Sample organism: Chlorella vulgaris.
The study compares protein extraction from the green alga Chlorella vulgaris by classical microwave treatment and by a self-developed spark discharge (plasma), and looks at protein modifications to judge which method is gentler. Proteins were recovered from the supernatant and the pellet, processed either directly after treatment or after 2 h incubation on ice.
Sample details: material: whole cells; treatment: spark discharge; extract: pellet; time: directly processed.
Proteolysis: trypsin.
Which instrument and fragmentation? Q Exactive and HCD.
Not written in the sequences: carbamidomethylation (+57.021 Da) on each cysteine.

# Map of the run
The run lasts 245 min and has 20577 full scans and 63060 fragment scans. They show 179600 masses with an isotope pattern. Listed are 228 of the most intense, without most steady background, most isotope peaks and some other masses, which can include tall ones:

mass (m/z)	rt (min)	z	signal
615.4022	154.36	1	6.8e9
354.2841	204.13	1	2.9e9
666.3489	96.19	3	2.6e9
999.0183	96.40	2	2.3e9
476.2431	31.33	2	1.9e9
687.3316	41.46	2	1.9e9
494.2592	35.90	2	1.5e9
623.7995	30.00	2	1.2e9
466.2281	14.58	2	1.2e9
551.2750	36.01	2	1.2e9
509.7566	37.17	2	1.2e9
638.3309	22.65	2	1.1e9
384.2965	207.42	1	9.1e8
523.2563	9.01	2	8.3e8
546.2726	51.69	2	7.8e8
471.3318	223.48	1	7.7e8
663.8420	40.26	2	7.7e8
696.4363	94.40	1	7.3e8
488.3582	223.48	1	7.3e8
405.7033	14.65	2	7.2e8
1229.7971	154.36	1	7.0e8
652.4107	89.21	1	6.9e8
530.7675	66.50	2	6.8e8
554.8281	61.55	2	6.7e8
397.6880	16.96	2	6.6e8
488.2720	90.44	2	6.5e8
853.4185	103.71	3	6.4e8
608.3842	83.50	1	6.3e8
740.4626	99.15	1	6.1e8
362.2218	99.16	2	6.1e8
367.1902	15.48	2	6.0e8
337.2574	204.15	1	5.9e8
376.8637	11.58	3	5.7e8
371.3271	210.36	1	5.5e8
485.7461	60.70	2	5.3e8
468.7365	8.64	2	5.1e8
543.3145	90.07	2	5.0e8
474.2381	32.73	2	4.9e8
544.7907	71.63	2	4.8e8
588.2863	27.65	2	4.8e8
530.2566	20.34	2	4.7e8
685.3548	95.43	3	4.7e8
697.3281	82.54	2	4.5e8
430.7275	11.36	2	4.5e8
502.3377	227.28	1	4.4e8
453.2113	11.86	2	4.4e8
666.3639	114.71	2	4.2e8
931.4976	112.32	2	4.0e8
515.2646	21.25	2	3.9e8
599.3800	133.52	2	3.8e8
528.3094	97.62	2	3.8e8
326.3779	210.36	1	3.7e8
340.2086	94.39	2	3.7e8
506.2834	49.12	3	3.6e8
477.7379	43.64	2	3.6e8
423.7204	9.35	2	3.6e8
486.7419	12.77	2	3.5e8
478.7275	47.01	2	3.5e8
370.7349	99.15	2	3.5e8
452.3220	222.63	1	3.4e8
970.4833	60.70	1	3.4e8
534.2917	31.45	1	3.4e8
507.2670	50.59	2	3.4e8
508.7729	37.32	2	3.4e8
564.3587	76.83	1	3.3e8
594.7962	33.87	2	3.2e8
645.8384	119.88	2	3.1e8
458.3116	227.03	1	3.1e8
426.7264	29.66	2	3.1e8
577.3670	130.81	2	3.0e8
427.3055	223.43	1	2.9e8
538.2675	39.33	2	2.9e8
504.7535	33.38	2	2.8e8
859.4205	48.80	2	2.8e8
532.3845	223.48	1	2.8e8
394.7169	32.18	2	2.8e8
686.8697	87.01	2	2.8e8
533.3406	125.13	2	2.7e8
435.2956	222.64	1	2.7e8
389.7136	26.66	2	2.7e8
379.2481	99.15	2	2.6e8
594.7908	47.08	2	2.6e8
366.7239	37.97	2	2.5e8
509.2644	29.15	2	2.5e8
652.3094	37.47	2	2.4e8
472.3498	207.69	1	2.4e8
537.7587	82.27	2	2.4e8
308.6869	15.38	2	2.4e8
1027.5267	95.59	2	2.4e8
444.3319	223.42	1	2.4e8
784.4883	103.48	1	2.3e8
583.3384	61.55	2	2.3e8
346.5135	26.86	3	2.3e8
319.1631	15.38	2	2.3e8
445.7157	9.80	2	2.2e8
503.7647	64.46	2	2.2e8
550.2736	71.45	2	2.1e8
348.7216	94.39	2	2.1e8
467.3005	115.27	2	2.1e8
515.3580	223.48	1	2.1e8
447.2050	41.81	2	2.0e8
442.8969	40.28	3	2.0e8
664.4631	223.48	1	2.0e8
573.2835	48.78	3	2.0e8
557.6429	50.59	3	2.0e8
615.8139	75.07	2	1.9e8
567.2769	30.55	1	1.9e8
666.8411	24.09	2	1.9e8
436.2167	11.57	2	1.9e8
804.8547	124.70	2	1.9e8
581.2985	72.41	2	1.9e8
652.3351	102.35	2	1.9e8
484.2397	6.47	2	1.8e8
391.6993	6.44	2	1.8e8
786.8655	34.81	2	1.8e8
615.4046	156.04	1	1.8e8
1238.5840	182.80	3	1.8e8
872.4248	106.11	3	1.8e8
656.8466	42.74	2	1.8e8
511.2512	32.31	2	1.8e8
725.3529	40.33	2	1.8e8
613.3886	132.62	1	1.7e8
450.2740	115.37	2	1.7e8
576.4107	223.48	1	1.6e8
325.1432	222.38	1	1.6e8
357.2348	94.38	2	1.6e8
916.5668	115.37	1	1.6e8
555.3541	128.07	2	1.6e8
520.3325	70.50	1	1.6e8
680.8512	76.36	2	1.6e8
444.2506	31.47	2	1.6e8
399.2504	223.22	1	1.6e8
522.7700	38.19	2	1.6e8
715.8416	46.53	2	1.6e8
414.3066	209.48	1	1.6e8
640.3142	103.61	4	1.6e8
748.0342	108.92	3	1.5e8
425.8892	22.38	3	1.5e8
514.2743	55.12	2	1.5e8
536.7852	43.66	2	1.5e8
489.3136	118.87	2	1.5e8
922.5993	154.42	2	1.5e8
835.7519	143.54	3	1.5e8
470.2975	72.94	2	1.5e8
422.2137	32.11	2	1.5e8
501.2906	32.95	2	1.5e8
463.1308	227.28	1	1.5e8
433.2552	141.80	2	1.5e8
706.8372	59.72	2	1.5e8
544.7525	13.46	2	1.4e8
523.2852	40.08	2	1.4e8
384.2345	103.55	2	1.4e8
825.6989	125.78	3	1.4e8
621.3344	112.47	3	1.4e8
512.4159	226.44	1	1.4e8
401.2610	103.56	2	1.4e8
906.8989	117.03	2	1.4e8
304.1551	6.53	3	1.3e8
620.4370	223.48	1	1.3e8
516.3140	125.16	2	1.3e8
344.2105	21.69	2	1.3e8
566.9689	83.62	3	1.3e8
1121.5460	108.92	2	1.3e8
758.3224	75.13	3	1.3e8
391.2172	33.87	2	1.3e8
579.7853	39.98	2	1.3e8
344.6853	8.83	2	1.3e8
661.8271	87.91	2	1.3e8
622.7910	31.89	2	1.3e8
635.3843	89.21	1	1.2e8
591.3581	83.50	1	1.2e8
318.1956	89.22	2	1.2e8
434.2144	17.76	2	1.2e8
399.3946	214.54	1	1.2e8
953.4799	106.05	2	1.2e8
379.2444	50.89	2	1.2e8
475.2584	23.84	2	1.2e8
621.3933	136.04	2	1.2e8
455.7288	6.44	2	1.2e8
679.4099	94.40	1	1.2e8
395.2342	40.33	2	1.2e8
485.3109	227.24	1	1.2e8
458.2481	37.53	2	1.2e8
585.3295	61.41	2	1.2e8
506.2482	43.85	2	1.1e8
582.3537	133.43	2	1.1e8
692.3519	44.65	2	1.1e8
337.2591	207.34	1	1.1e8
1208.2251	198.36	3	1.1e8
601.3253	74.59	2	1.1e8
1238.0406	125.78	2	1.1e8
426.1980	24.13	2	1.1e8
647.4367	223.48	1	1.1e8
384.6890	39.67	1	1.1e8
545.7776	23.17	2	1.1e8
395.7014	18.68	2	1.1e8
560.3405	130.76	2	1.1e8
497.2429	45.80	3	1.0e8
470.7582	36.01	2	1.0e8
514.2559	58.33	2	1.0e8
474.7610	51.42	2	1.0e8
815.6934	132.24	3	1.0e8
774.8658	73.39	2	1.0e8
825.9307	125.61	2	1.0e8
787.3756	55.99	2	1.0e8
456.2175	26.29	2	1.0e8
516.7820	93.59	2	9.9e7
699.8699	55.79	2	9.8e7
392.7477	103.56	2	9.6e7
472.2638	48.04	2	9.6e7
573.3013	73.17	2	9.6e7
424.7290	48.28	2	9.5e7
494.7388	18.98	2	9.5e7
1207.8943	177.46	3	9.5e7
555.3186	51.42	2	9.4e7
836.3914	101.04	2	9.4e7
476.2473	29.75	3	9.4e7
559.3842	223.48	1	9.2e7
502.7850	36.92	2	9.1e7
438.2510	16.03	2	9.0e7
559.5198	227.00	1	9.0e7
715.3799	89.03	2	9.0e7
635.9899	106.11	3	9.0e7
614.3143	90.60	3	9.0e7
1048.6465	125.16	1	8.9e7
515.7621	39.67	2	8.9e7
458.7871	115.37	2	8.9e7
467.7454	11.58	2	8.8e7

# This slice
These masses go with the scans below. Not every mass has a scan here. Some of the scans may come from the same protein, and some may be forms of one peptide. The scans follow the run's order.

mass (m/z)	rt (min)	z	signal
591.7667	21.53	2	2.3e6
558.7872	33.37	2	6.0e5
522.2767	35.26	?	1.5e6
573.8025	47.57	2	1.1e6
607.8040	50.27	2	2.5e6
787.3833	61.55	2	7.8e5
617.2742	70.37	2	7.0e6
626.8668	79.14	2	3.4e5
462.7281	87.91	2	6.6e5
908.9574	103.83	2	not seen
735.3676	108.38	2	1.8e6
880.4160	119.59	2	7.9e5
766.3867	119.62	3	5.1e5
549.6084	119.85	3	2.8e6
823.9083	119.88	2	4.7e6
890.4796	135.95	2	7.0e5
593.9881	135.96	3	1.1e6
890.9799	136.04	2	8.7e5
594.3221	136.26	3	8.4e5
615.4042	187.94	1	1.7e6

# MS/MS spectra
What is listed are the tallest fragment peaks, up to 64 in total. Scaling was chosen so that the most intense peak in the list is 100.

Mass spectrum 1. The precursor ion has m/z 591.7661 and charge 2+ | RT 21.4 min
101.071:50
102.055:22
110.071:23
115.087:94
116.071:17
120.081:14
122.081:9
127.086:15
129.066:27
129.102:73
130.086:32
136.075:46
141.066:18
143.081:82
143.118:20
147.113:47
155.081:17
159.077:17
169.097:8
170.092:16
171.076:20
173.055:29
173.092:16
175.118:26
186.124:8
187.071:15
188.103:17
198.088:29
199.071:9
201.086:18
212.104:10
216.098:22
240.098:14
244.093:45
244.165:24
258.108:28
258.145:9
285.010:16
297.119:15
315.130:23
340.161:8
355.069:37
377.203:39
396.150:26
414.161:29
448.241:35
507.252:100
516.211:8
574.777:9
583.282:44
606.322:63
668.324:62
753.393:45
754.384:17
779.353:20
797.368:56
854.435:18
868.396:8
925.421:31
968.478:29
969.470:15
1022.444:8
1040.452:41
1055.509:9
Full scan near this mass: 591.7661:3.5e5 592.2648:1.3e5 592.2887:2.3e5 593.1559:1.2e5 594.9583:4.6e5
Assignment: AADGAEGYATEK
Conf.: firm
Protein: NAD-dependent epimerase/dehydratase domain-containing protein (D9Q98_001583, A0A9D4TW07)
Peak annotations: imm E at 102.055; a2 at 115.087; y1-H2O at 129.102; y1-NH3 at 130.086; imm Y at 136.075; b2 at 143.081; y1 at 147.113; b3-H2O at 240.098; internal-ADG at 244.093; b3 at 258.108; y2-H2O at 258.145; b4-H2O at 297.119; b4 at 315.130; y3 at 377.203; y4 at 448.241; y6 at 668.324; y7-H2O at 779.353; y7 at 797.368; y8 at 868.396; y9 at 925.421; y10-H2O at 1022.444; y10 at 1040.452

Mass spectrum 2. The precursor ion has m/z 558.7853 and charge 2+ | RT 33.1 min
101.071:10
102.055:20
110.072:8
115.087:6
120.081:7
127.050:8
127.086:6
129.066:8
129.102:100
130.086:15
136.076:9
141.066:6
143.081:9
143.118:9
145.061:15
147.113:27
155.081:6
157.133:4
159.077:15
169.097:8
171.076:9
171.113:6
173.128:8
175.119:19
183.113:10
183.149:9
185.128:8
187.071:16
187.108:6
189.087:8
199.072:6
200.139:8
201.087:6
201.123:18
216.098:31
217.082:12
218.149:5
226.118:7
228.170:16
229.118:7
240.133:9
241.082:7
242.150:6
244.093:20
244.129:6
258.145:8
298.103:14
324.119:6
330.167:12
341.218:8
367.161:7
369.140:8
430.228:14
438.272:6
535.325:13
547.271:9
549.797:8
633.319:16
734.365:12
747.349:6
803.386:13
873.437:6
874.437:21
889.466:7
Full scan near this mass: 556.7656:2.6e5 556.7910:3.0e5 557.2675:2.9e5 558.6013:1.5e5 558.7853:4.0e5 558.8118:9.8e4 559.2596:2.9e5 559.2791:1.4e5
Assignment: TAAAEAQQQAK
Conf.: good
Protein: Uncharacterized protein (D9Q98_005593, A0A9D4YW97)
Peak annotations: imm Q at 101.071; imm E at 102.055; y1-H2O at 129.102; y1-NH3 at 130.086; y1 at 147.113; b2-H2O at 155.081; y2-H2O at 200.139; y2-NH3 at 201.123; y2 at 218.149; b3-H2O at 226.118; b3 at 244.129; y8 at 873.437

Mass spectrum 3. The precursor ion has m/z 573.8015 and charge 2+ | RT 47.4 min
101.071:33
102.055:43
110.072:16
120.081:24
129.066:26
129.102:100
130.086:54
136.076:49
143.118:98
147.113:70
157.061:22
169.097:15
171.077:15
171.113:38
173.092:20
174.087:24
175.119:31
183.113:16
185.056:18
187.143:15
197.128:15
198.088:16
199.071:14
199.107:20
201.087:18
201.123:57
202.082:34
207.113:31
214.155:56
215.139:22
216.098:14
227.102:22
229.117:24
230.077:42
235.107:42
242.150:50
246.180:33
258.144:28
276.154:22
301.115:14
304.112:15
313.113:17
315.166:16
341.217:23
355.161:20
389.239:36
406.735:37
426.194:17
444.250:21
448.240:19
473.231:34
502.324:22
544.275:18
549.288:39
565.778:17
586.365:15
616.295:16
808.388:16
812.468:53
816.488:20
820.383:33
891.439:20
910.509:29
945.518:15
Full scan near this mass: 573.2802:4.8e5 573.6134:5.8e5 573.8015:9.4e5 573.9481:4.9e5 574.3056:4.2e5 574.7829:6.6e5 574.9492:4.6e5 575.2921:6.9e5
Assignment: NSENSLILEK
Conf.: firm
Protein: NAD-dependent epimerase/dehydratase domain-containing protein (D9Q98_001583, A0A9D4TW07)
Peak annotations: imm E at 102.055; y1-H2O at 129.102; y1-NH3 at 130.086; y1 at 147.113; a2 at 174.087; b2-NH3 at 185.056; b2 at 202.082; y2-H2O at 258.144; y2 at 276.154; b3-H2O at 313.113; y3 at 389.239; y4 at 502.324; y7 at 816.488; y8 at 945.518

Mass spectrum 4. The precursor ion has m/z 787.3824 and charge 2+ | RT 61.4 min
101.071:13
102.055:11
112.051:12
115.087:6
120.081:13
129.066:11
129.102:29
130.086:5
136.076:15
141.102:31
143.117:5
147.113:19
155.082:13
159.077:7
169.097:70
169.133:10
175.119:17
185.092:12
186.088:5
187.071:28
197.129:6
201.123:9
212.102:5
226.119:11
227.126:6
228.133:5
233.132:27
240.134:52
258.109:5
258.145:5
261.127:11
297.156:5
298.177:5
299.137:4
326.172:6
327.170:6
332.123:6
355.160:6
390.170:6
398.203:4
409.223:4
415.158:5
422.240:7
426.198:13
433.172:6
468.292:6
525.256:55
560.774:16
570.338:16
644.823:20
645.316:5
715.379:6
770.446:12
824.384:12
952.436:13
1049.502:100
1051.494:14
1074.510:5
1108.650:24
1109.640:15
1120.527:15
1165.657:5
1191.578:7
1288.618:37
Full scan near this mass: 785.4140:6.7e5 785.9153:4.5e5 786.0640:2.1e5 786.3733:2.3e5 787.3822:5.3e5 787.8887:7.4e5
Assignment: DAVPAAPGASQSEFAR
Conf.: good
Protein: t-SNARE coiled-coil homology domain-containing protein (D9Q98_006286, A0A9D4TXD4)
Peak annotations: imm Q at 101.071; imm E at 102.055; imm F at 120.081; a2 at 159.077; y1 at 175.119; b2 at 187.071; internal-APG at 226.119; internal-PAA at 240.134; a3 at 258.145; internal-AAPG at 297.156; y10^2 at 525.256; y11^2 at 560.774; y13^2 at 644.823; y7 at 824.384; y9 at 952.436; y10 at 1049.502; y11 at 1120.527; y12 at 1191.578; y13 at 1288.618

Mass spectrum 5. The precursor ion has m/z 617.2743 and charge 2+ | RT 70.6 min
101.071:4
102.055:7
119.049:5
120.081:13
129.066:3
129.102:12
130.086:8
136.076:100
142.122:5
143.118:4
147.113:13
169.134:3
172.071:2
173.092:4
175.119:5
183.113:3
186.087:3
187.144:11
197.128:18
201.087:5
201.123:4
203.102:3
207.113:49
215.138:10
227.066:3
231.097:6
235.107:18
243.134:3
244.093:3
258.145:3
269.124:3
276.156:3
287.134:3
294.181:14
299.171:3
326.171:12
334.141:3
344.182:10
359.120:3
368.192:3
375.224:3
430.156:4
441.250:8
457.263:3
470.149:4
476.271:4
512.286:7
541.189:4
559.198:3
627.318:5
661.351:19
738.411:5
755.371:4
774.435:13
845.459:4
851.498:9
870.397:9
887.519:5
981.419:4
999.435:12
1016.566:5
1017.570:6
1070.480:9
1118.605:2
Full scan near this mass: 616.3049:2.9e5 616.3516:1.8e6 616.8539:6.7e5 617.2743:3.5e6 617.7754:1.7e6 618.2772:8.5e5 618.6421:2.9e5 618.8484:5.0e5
Assignment: YAEDQDAFFK
Conf.: firm
Protein: L-ascorbate peroxidase (D9Q98_003440, A0A9D4TSW5)
Peak annotations: imm Q at 101.071; imm E at 102.055; imm F at 120.081; y1-H2O at 129.102; y1-NH3 at 130.086; imm Y at 136.076; y1 at 147.113; internal-AE-CO at 173.092; internal-AE at 201.087; a2 at 207.113; b2 at 235.107; internal-DQ at 244.093; y2 at 294.181; internal-DAF at 334.141; internal-DQD at 359.120; internal-DQDA at 430.156; y3 at 441.250; y4 at 512.286; y5 at 627.318; y6 at 755.371; y7 at 870.397; y8 at 999.435; y9 at 1070.480
Further peaks fit a co-eluting peptide: LTELLGQTVEK (2+), giving b2 at 215.138; y2 at 276.156; b3 at 344.182; y3 at 375.224; b4 at 457.263; y4 at 476.271; y6 at 661.351; y7 at 774.435; y8 at 887.519; y9 at 1016.566

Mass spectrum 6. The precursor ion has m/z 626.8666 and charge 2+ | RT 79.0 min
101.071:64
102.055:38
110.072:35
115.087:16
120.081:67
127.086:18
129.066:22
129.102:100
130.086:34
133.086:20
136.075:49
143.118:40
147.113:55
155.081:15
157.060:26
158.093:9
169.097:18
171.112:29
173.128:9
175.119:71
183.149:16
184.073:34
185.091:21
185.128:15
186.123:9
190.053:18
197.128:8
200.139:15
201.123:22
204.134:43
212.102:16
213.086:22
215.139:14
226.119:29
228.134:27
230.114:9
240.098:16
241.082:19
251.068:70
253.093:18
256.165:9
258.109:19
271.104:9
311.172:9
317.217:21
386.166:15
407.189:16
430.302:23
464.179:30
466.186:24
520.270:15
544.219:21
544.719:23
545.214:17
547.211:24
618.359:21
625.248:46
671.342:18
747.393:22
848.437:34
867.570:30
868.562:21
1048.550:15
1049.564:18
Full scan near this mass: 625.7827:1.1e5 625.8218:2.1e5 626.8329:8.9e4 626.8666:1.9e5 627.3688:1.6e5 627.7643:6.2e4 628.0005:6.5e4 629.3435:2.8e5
Assignment: QEQPQLVLLGK
Conf.: firm
Protein: Electron transfer flavoprotein subunit beta (D9Q98_005761, A0A9D4TMK5)
Peak annotations: a1 at 101.071; imm E at 102.055; y1-H2O at 129.102; y1-NH3 at 130.086; y1 at 147.113; y2-H2O at 186.123; y2 at 204.134; a2 at 230.114; b2-H2O at 240.098; b2-NH3 at 241.082; b2 at 258.109; y3 at 317.217; b3 at 386.166; y4 at 430.302; p-NH3^2 at 618.359; y8 at 867.570

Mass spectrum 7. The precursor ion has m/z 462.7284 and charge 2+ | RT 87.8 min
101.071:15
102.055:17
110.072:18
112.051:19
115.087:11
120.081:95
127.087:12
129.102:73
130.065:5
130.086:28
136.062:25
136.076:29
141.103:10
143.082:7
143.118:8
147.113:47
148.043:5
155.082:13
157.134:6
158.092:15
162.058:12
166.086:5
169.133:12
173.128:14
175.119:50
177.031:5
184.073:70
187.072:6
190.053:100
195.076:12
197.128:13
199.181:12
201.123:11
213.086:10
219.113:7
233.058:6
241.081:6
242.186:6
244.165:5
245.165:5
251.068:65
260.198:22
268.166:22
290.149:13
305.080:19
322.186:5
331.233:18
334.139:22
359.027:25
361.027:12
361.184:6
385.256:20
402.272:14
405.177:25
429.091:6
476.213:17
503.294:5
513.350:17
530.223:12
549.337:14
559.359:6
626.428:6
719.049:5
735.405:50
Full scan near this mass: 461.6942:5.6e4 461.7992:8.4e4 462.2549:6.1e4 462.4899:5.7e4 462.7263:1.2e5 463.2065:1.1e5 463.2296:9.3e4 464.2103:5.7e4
Assignment: (ac)-M(ox)DAFAALK
Conf.: firm
Protein: HMG box domain-containing protein (D9Q98_010186, A0A9D4TN92)
Peak annotations: imm F at 120.081; y1-H2O at 129.102; y1-NH3 at 130.086; y1 at 147.113; a1 at 162.058; b1 at 190.053; b2-CH4SO at 241.081; y2-H2O at 242.186; y2 at 260.198; internal-AFA at 290.149; b2 at 305.080; y3 at 331.233; internal-DAF at 334.139; internal-AFAA at 361.184; y4 at 402.272; internal-DAFA at 405.177; b5-CH4SO at 530.223; y5 at 549.337; y7 at 735.405

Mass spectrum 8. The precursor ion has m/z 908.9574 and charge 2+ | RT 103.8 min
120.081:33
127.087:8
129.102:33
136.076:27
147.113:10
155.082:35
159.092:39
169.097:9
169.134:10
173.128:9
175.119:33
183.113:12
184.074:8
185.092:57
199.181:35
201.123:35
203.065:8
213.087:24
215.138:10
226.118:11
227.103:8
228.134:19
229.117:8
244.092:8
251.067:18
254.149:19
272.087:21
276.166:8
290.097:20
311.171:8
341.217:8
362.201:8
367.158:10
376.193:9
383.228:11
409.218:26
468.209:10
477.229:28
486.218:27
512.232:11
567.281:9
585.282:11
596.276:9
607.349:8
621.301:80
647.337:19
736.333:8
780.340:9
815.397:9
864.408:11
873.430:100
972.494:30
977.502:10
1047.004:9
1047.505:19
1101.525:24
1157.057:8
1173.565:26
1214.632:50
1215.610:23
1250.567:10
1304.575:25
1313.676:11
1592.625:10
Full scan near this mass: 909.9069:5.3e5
Assignment: SDSLTVIEVPEGIDSQK
Conf.: good
Protein: Aminotransferase class V domain-containing protein (D9Q98_005776, A0A9D4TML6)
Peak annotations: y1-H2O at 129.102; y1 at 147.113; b2 at 203.065; b3-H2O at 272.087; b3 at 290.097; y3 at 362.201; y4 at 477.229; b5-H2O at 486.218; internal-PEGID at 512.232; b6-H2O at 585.282; y6 at 647.337; y8 at 873.430; y9 at 972.494; y10 at 1101.525; y11 at 1214.632; y12 at 1313.676

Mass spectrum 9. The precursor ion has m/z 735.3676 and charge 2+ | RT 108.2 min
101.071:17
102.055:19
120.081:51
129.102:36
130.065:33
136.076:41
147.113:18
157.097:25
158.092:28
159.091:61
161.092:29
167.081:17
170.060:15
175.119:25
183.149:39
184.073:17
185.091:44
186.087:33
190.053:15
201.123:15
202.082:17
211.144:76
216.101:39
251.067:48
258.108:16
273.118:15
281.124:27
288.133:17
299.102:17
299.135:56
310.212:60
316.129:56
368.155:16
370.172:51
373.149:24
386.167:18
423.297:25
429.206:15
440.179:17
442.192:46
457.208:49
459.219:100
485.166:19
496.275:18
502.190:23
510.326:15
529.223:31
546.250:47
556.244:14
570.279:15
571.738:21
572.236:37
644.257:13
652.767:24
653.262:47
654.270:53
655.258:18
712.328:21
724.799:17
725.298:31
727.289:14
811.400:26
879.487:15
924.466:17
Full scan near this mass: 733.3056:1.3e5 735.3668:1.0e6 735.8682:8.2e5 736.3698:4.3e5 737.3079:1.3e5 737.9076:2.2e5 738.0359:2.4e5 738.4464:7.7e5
Assignment: WEGEPLVLSPSNAA
Conf.: firm
Protein: L-ascorbate peroxidase (D9Q98_003440, A0A9D4TSW5)
Peak annotations: imm E at 102.055; imm W at 159.091; y2 at 161.092; y3-NH3 at 258.108; internal-SNA at 273.118; internal-PSN-H2O at 281.124; a2 at 288.133; internal-PSN at 299.135; internal-PLV at 310.212; b2 at 316.129; internal-PSNA at 370.172; b3 at 373.149; internal-SPSN at 386.167; internal-PLVL at 423.297; y5-NH3 at 442.192; y5 at 459.219; b4 at 502.190; internal-PLVLS at 510.326; y6-NH3 at 529.223; y6 at 546.250; b6 at 712.328; b7 at 811.400; b8 at 924.466

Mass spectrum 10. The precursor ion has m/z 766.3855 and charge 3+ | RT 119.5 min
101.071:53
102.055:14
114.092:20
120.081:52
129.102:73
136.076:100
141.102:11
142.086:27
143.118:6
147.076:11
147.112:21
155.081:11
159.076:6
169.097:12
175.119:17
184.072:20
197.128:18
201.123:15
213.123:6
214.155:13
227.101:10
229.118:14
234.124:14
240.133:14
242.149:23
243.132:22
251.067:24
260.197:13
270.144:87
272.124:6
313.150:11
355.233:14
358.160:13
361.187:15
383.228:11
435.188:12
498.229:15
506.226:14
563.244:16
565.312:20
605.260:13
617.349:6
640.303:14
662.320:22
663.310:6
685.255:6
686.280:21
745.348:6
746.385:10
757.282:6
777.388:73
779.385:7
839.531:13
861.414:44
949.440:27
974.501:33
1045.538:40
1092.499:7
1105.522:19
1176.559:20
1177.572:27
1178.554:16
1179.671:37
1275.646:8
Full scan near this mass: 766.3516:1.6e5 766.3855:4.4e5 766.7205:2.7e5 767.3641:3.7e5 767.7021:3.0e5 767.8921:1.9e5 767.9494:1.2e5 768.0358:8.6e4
Assignment: none found

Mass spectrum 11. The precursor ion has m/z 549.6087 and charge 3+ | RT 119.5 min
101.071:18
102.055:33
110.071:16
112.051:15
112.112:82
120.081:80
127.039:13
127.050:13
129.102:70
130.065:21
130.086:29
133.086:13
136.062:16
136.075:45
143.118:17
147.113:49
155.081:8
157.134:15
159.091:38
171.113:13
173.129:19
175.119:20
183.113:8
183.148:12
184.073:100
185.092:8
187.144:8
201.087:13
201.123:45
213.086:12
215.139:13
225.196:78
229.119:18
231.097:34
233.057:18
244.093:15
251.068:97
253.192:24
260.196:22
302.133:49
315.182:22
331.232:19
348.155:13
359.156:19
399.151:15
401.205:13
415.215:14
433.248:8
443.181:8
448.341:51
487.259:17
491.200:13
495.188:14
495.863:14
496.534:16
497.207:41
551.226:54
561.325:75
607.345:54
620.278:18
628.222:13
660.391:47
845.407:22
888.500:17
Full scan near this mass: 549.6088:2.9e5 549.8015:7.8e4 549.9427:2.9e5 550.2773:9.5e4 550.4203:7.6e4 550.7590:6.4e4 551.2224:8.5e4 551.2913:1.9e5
Assignment: GDDQETLDLVTEAIK
Conf.: good
Protein: Uncharacterized protein (D9Q98_002674, A0A9D4TTU9)
Peak annotations: imm Q at 101.071; imm E at 102.055; y1-H2O at 129.102; y1-NH3 at 130.086; y1 at 147.113; y2 at 260.196; y3 at 331.232; y5 at 561.325; b6-H2O at 628.222; y6 at 660.391; y8 at 888.500

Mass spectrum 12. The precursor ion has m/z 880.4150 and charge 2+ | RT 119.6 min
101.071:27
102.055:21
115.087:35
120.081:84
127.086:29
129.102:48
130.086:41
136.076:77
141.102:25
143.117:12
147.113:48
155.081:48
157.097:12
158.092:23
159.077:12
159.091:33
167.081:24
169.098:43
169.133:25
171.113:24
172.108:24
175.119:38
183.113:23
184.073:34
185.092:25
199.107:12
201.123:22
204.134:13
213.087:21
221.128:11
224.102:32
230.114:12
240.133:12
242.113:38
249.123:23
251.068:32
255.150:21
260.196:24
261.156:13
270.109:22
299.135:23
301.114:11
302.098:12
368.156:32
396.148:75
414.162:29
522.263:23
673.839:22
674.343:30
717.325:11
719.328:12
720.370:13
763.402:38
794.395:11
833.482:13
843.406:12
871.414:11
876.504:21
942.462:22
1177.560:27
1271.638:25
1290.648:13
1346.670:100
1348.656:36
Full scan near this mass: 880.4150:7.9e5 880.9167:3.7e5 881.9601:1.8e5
Assignment: N(deam)GPGSPGGSSWTVEWLK
Conf.: fair
Protein: L-ascorbate peroxidase (D9Q98_003440, A0A9D4TSW5), if the peptide is right
Peak annotations: imm E at 102.055; y1-H2O at 129.102; y1-NH3 at 130.086; y1 at 147.113; imm W at 159.091; a3 at 242.113; y2 at 260.196; b3 at 270.109; internal-GPGS at 299.135; b5-H2O at 396.148; b5 at 414.162; y12^2 at 673.839; y12^2 13C at 674.343; y15^2 at 794.395; p-H2O^2 at 871.414; y12 at 1346.670

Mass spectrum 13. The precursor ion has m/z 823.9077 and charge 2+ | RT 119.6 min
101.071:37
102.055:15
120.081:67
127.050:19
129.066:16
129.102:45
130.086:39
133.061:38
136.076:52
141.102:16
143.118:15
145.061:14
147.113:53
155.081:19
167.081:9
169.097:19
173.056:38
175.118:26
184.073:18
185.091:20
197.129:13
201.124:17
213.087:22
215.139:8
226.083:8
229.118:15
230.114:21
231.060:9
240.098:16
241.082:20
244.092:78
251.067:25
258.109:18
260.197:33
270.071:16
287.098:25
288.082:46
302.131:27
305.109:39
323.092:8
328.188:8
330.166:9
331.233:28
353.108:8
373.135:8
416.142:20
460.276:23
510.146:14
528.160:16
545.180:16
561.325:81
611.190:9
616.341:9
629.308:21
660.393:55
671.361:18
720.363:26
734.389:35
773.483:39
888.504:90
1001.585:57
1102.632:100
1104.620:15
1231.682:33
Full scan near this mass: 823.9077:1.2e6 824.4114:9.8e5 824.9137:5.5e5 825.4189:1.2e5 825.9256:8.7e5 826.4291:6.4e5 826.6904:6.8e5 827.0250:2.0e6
The same neutral mass as scan 11, at another charge and at about the same time. Recurring here: scan 11's y1, y2, y3, y5, y6 and y8.
Assignment: GDDQETLDLVTEAIK
Conf.: firm
Protein: Uncharacterized protein (D9Q98_002674, A0A9D4TTU9)
Peak annotations: imm Q at 101.071; imm E at 102.055; y1-H2O at 129.102; y1-NH3 at 130.086; a2 at 145.061; y1 at 147.113; b2 at 173.056; internal-TL-H2O at 197.129; internal-VT at 201.124; internal-TL at 215.139; internal-LD at 229.118; internal-QE-CO at 230.114; internal-DD at 231.060; internal-QE-H2O at 240.098; internal-DQ at 244.092; internal-QE at 258.109; y2 at 260.197; b3-H2O at 270.071; b3 at 288.082; internal-DLV at 328.188; internal-TLD at 330.166; y3 at 331.233; internal-DQE at 373.135; b4 at 416.142; y4 at 460.276; b5-NH3 at 528.160; b5 at 545.180; y5 at 561.325; y11^2 at 616.341; y6 at 660.393; y12-H2O^2 at 671.361; y7 at 773.483; y8 at 888.504; y9 at 1001.585; y10 at 1102.632; y11 at 1231.682

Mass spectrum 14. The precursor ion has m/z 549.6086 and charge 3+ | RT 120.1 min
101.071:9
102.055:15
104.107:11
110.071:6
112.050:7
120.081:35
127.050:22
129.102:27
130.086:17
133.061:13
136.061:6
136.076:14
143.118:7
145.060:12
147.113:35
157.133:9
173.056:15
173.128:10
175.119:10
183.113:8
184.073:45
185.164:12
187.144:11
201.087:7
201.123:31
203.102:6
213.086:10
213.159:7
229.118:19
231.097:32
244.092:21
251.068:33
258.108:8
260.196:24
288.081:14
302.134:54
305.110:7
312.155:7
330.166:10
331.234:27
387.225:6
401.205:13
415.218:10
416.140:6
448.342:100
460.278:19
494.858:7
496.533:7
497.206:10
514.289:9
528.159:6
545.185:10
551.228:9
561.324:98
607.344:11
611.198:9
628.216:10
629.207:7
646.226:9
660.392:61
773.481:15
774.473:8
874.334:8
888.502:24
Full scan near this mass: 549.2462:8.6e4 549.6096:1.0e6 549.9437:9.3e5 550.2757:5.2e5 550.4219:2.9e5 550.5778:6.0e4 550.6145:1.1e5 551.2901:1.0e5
The same precursor as scan 11. Recurring here: that scan's y1, y2, y3, y5, y6 and y8.
Assignment: GDDQETLDLVTEAIK
Conf.: firm
Protein: Uncharacterized protein (D9Q98_002674, A0A9D4TTU9)
Peak annotations: imm Q at 101.071; imm E at 102.055; y1-H2O at 129.102; y1-NH3 at 130.086; a2 at 145.060; y1 at 147.113; b2 at 173.056; y2 at 260.196; b3 at 288.081; internal-TEA at 302.134; internal-TLD-H2O at 312.155; internal-TLD at 330.166; y3 at 331.234; internal-VTEA at 401.205; internal-TEAI at 415.218; b4 at 416.140; y4 at 460.278; b5-NH3 at 528.159; b5 at 545.185; y5 at 561.324; y11-H2O^2 at 607.344; b6-H2O at 628.216; b6-NH3 at 629.207; b6 at 646.226; y6 at 660.392; y7 at 773.481; b8 at 874.334; y8 at 888.502

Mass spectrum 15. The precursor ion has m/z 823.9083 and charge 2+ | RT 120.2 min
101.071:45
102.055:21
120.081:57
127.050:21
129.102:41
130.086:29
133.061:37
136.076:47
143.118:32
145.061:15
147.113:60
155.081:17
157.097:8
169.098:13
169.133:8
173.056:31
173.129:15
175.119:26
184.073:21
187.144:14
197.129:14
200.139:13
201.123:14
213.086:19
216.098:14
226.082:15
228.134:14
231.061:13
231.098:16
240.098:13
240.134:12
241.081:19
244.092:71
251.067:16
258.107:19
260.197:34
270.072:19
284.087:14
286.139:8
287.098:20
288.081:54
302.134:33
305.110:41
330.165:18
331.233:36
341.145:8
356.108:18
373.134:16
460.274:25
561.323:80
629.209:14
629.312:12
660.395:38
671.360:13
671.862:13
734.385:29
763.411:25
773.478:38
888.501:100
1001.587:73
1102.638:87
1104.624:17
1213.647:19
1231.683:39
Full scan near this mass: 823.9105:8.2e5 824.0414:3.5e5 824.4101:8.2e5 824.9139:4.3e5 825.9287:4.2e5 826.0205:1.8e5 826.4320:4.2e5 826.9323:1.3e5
Same precursor as scan 13. Shared peaks include that scan's y4, y5, y6, y7, y8, y9, y10 and y11.
Assignment: GDDQETLDLVTEAIK
Conf.: firm
Protein: Uncharacterized protein (D9Q98_002674, A0A9D4TTU9)
Peak annotations: imm Q at 101.071; imm E at 102.055; y1-H2O at 129.102; y1-NH3 at 130.086; a2 at 145.061; y1 at 147.113; b2 at 173.056; internal-VT-CO at 173.129; internal-VT at 201.123; internal-ET-H2O at 213.086; internal-DQ-CO at 216.098; internal-DD at 231.061; internal-ET at 231.098; internal-QE-H2O at 240.098; internal-DQ at 244.092; internal-QE at 258.107; y2 at 260.197; b3-H2O at 270.072; b3 at 288.081; internal-TEA at 302.134; internal-TLD at 330.165; y3 at 331.233; internal-DQE at 373.134; y4 at 460.274; y5 at 561.323; b6-NH3 at 629.209; y6 at 660.395; y12-H2O^2 at 671.360; y12-NH3^2 at 671.862; y7 at 773.478; y8 at 888.501; y9 at 1001.587; y10 at 1102.638; y11 at 1231.683

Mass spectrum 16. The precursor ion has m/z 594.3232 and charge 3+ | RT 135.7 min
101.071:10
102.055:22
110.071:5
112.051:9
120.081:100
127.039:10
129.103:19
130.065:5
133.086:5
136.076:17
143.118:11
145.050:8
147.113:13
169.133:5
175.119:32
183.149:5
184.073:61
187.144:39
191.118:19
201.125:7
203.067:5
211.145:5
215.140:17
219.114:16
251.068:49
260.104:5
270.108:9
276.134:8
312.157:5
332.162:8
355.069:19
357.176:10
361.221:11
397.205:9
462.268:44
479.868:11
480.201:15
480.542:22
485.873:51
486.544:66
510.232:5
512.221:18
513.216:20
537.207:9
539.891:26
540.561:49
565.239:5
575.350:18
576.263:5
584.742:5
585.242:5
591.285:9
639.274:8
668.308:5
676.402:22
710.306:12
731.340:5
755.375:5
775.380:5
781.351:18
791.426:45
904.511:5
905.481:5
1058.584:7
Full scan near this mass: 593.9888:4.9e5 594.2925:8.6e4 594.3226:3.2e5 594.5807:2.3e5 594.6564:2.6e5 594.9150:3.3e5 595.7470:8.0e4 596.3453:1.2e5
Assignment: FAGLDSLATIDTITSVR isolated at M+1
Conf.: firm
Protein: 50S ribosomal protein L31 (D9Q98_007102, A0A9D4TJG9)
Peak annotations: imm F at 120.081; y1 at 175.119; a2 at 191.118; b2 at 219.114; b3 at 276.134; internal-AGLD at 357.176; y3 at 361.221; y4 at 462.268; y5 at 575.350; b6 at 591.285; y6 at 676.402; y7 at 791.426; y8 at 904.511; y10-H2O at 1058.584

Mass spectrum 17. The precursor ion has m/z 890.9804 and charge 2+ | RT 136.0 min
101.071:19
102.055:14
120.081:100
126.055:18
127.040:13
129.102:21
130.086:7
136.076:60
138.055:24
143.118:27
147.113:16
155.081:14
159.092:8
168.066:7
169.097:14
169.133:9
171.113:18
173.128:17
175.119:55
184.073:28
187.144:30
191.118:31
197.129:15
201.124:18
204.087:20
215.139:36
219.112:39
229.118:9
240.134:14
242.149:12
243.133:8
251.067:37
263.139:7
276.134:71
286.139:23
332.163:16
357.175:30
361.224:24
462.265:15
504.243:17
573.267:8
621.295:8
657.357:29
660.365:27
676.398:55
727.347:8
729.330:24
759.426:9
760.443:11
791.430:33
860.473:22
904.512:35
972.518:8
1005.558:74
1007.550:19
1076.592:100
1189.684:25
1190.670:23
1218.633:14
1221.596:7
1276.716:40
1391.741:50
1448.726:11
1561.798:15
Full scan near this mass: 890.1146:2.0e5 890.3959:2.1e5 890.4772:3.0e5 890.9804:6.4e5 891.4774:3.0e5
Assignment: FAGLDSLATIDTITSVR isolated at M+1
Conf.: firm
Protein: 50S ribosomal protein L31 (D9Q98_007102, A0A9D4TJG9)
Peak annotations: imm F at 120.081; internal-GL-CO at 143.118; internal-GL at 171.113; internal-SL-CO at 173.128; y1 at 175.119; internal-TI-CO at 187.144; a2 at 191.118; internal-TI-H2O at 197.129; internal-SL at 201.124; internal-TI at 215.139; b2 at 219.112; internal-LD at 229.118; internal-AGL at 242.149; b3 at 276.134; internal-GLD at 286.139; internal-AGLD at 357.175; y3 at 361.224; y4 at 462.265; b5 at 504.243; b6-H2O at 573.267; y6 at 676.398; y7 at 791.430; y8 at 904.512; y9 at 1005.558; y10 at 1076.592; y11 at 1189.684; y12 at 1276.716; y13 at 1391.741

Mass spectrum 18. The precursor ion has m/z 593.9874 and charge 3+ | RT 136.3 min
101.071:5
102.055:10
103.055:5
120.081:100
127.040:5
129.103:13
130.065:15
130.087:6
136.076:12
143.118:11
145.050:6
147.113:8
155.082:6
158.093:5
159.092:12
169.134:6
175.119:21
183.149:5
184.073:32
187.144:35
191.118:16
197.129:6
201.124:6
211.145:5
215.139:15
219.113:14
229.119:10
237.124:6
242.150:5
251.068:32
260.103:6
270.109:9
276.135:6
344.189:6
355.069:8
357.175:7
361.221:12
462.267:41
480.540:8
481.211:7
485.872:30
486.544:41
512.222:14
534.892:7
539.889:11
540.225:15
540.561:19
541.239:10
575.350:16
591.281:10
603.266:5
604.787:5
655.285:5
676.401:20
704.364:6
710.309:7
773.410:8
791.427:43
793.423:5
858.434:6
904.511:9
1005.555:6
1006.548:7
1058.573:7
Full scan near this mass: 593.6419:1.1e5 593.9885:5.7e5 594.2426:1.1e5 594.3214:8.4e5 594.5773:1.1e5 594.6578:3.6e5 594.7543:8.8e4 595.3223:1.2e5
Assignment: FAGLDSLATIDTITSVR
Conf.: firm
Protein: 50S ribosomal protein L31 (D9Q98_007102, A0A9D4TJG9)
Peak annotations: imm F at 120.081; y1-NH3 at 158.093; y1 at 175.119; internal-TI-CO at 187.144; a2 at 191.118; internal-TI-H2O at 197.129; internal-SL at 201.124; internal-TI at 215.139; b2 at 219.113; internal-LD at 229.119; internal-AGL at 242.150; b3 at 276.135; y3-NH3 at 344.189; internal-AGLD at 357.175; y3 at 361.221; y4 at 462.267; y5 at 575.350; b6 at 591.281; y6 at 676.401; b7 at 704.364; y7-H2O at 773.410; y7 at 791.427; b9-H2O at 858.434; y8 at 904.511; y9 at 1005.555

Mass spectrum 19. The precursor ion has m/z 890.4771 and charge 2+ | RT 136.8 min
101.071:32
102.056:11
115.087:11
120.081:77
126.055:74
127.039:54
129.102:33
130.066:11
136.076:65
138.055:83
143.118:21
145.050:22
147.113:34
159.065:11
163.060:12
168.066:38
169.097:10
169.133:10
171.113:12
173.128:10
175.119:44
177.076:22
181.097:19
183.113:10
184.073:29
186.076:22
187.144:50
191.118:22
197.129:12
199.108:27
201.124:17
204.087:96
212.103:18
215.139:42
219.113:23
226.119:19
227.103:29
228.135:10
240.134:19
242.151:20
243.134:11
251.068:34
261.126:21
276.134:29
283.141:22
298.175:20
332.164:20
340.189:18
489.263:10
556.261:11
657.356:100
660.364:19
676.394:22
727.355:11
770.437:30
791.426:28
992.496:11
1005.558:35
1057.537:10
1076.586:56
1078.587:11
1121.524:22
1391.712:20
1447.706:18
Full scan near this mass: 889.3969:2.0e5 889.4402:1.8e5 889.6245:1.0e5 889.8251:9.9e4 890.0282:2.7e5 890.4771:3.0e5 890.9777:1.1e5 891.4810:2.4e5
The same neutral mass as scan 18, in a different charge state. Shared peaks include scan 18's b2, b3, y1, y6, y7 and y9.
Assignment: FAGLDSLATIDTITSVR
Conf.: firm
Protein: 50S ribosomal protein L31 (D9Q98_007102, A0A9D4TJG9)
Peak annotations: imm F at 120.081; y1 at 175.119; a2 at 191.118; b2 at 219.113; internal-AGL at 242.151; b3 at 276.134; y6 at 676.394; y7 at 791.426; y9 at 1005.558; y10 at 1076.586

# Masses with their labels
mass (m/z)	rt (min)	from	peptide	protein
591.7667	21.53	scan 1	AADGAEGYATEK	NAD-dependent epimerase/dehydratase domain-containing protein (A0A9D4TW07)
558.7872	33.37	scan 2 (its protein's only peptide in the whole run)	TAAAEAQQQAK	Uncharacterized protein (A0A9D4YW97) (rests on one peptide)
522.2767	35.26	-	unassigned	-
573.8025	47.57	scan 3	NSENSLILEK	NAD-dependent epimerase/dehydratase domain-containing protein (A0A9D4TW07)
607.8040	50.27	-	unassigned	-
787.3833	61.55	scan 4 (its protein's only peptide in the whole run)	DAVPAAPGASQSEFAR	t-SNARE coiled-coil homology domain-containing protein (A0A9D4TXD4) (rests on one peptide)
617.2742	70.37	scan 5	YAEDQDAFFK	L-ascorbate peroxidase (A0A9D4TSW5)
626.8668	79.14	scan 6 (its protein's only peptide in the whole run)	QEQPQLVLLGK	Electron transfer flavoprotein subunit beta (A0A9D4TMK5) (rests on one peptide)
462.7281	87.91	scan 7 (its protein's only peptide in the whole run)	(ac)-M(ox)DAFAALK	HMG box domain-containing protein (A0A9D4TN92) (rests on one peptide)
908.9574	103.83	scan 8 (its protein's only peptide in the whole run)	SDSLTVIEVPEGIDSQK	Aminotransferase class V domain-containing protein (A0A9D4TML6) (rests on one peptide)
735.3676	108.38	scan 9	WEGEPLVLSPSNAA	L-ascorbate peroxidase (A0A9D4TSW5)
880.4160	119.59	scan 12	N(deam)GPGSPGGSSWTVEWLK (uncertain)	L-ascorbate peroxidase (A0A9D4TSW5), if the peptide is right
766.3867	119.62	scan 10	unassigned	-
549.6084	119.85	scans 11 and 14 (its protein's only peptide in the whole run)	GDDQETLDLVTEAIK	Uncharacterized protein (A0A9D4TTU9) (rests on one peptide)
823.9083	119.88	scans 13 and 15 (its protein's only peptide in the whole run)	GDDQETLDLVTEAIK	Uncharacterized protein (A0A9D4TTU9) (rests on one peptide)
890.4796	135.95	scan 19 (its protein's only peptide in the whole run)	FAGLDSLATIDTITSVR	50S ribosomal protein L31 (A0A9D4TJG9) (rests on one peptide)
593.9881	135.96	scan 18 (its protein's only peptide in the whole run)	FAGLDSLATIDTITSVR	50S ribosomal protein L31 (A0A9D4TJG9) (rests on one peptide)
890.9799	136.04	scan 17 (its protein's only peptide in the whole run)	FAGLDSLATIDTITSVR isolated at M+1	50S ribosomal protein L31 (A0A9D4TJG9) (rests on one peptide)
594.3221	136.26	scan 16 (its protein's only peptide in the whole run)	FAGLDSLATIDTITSVR isolated at M+1	50S ribosomal protein L31 (A0A9D4TJG9) (rests on one peptide)
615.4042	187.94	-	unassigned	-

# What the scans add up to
- Scans 1 and 3: 2 peptides of NAD-dependent epimerase/dehydratase domain-containing protein (D9Q98_001583, A0A9D4TW07). These scans cover residues 311-320 and 377-388 of its 389 residues.
- Scans 5 and 9: 2 peptides of L-ascorbate peroxidase (D9Q98_003440, A0A9D4TSW5). These scans cover residues 249-258 and 274-287 of its 287 residues. Scan 12 may belong here too.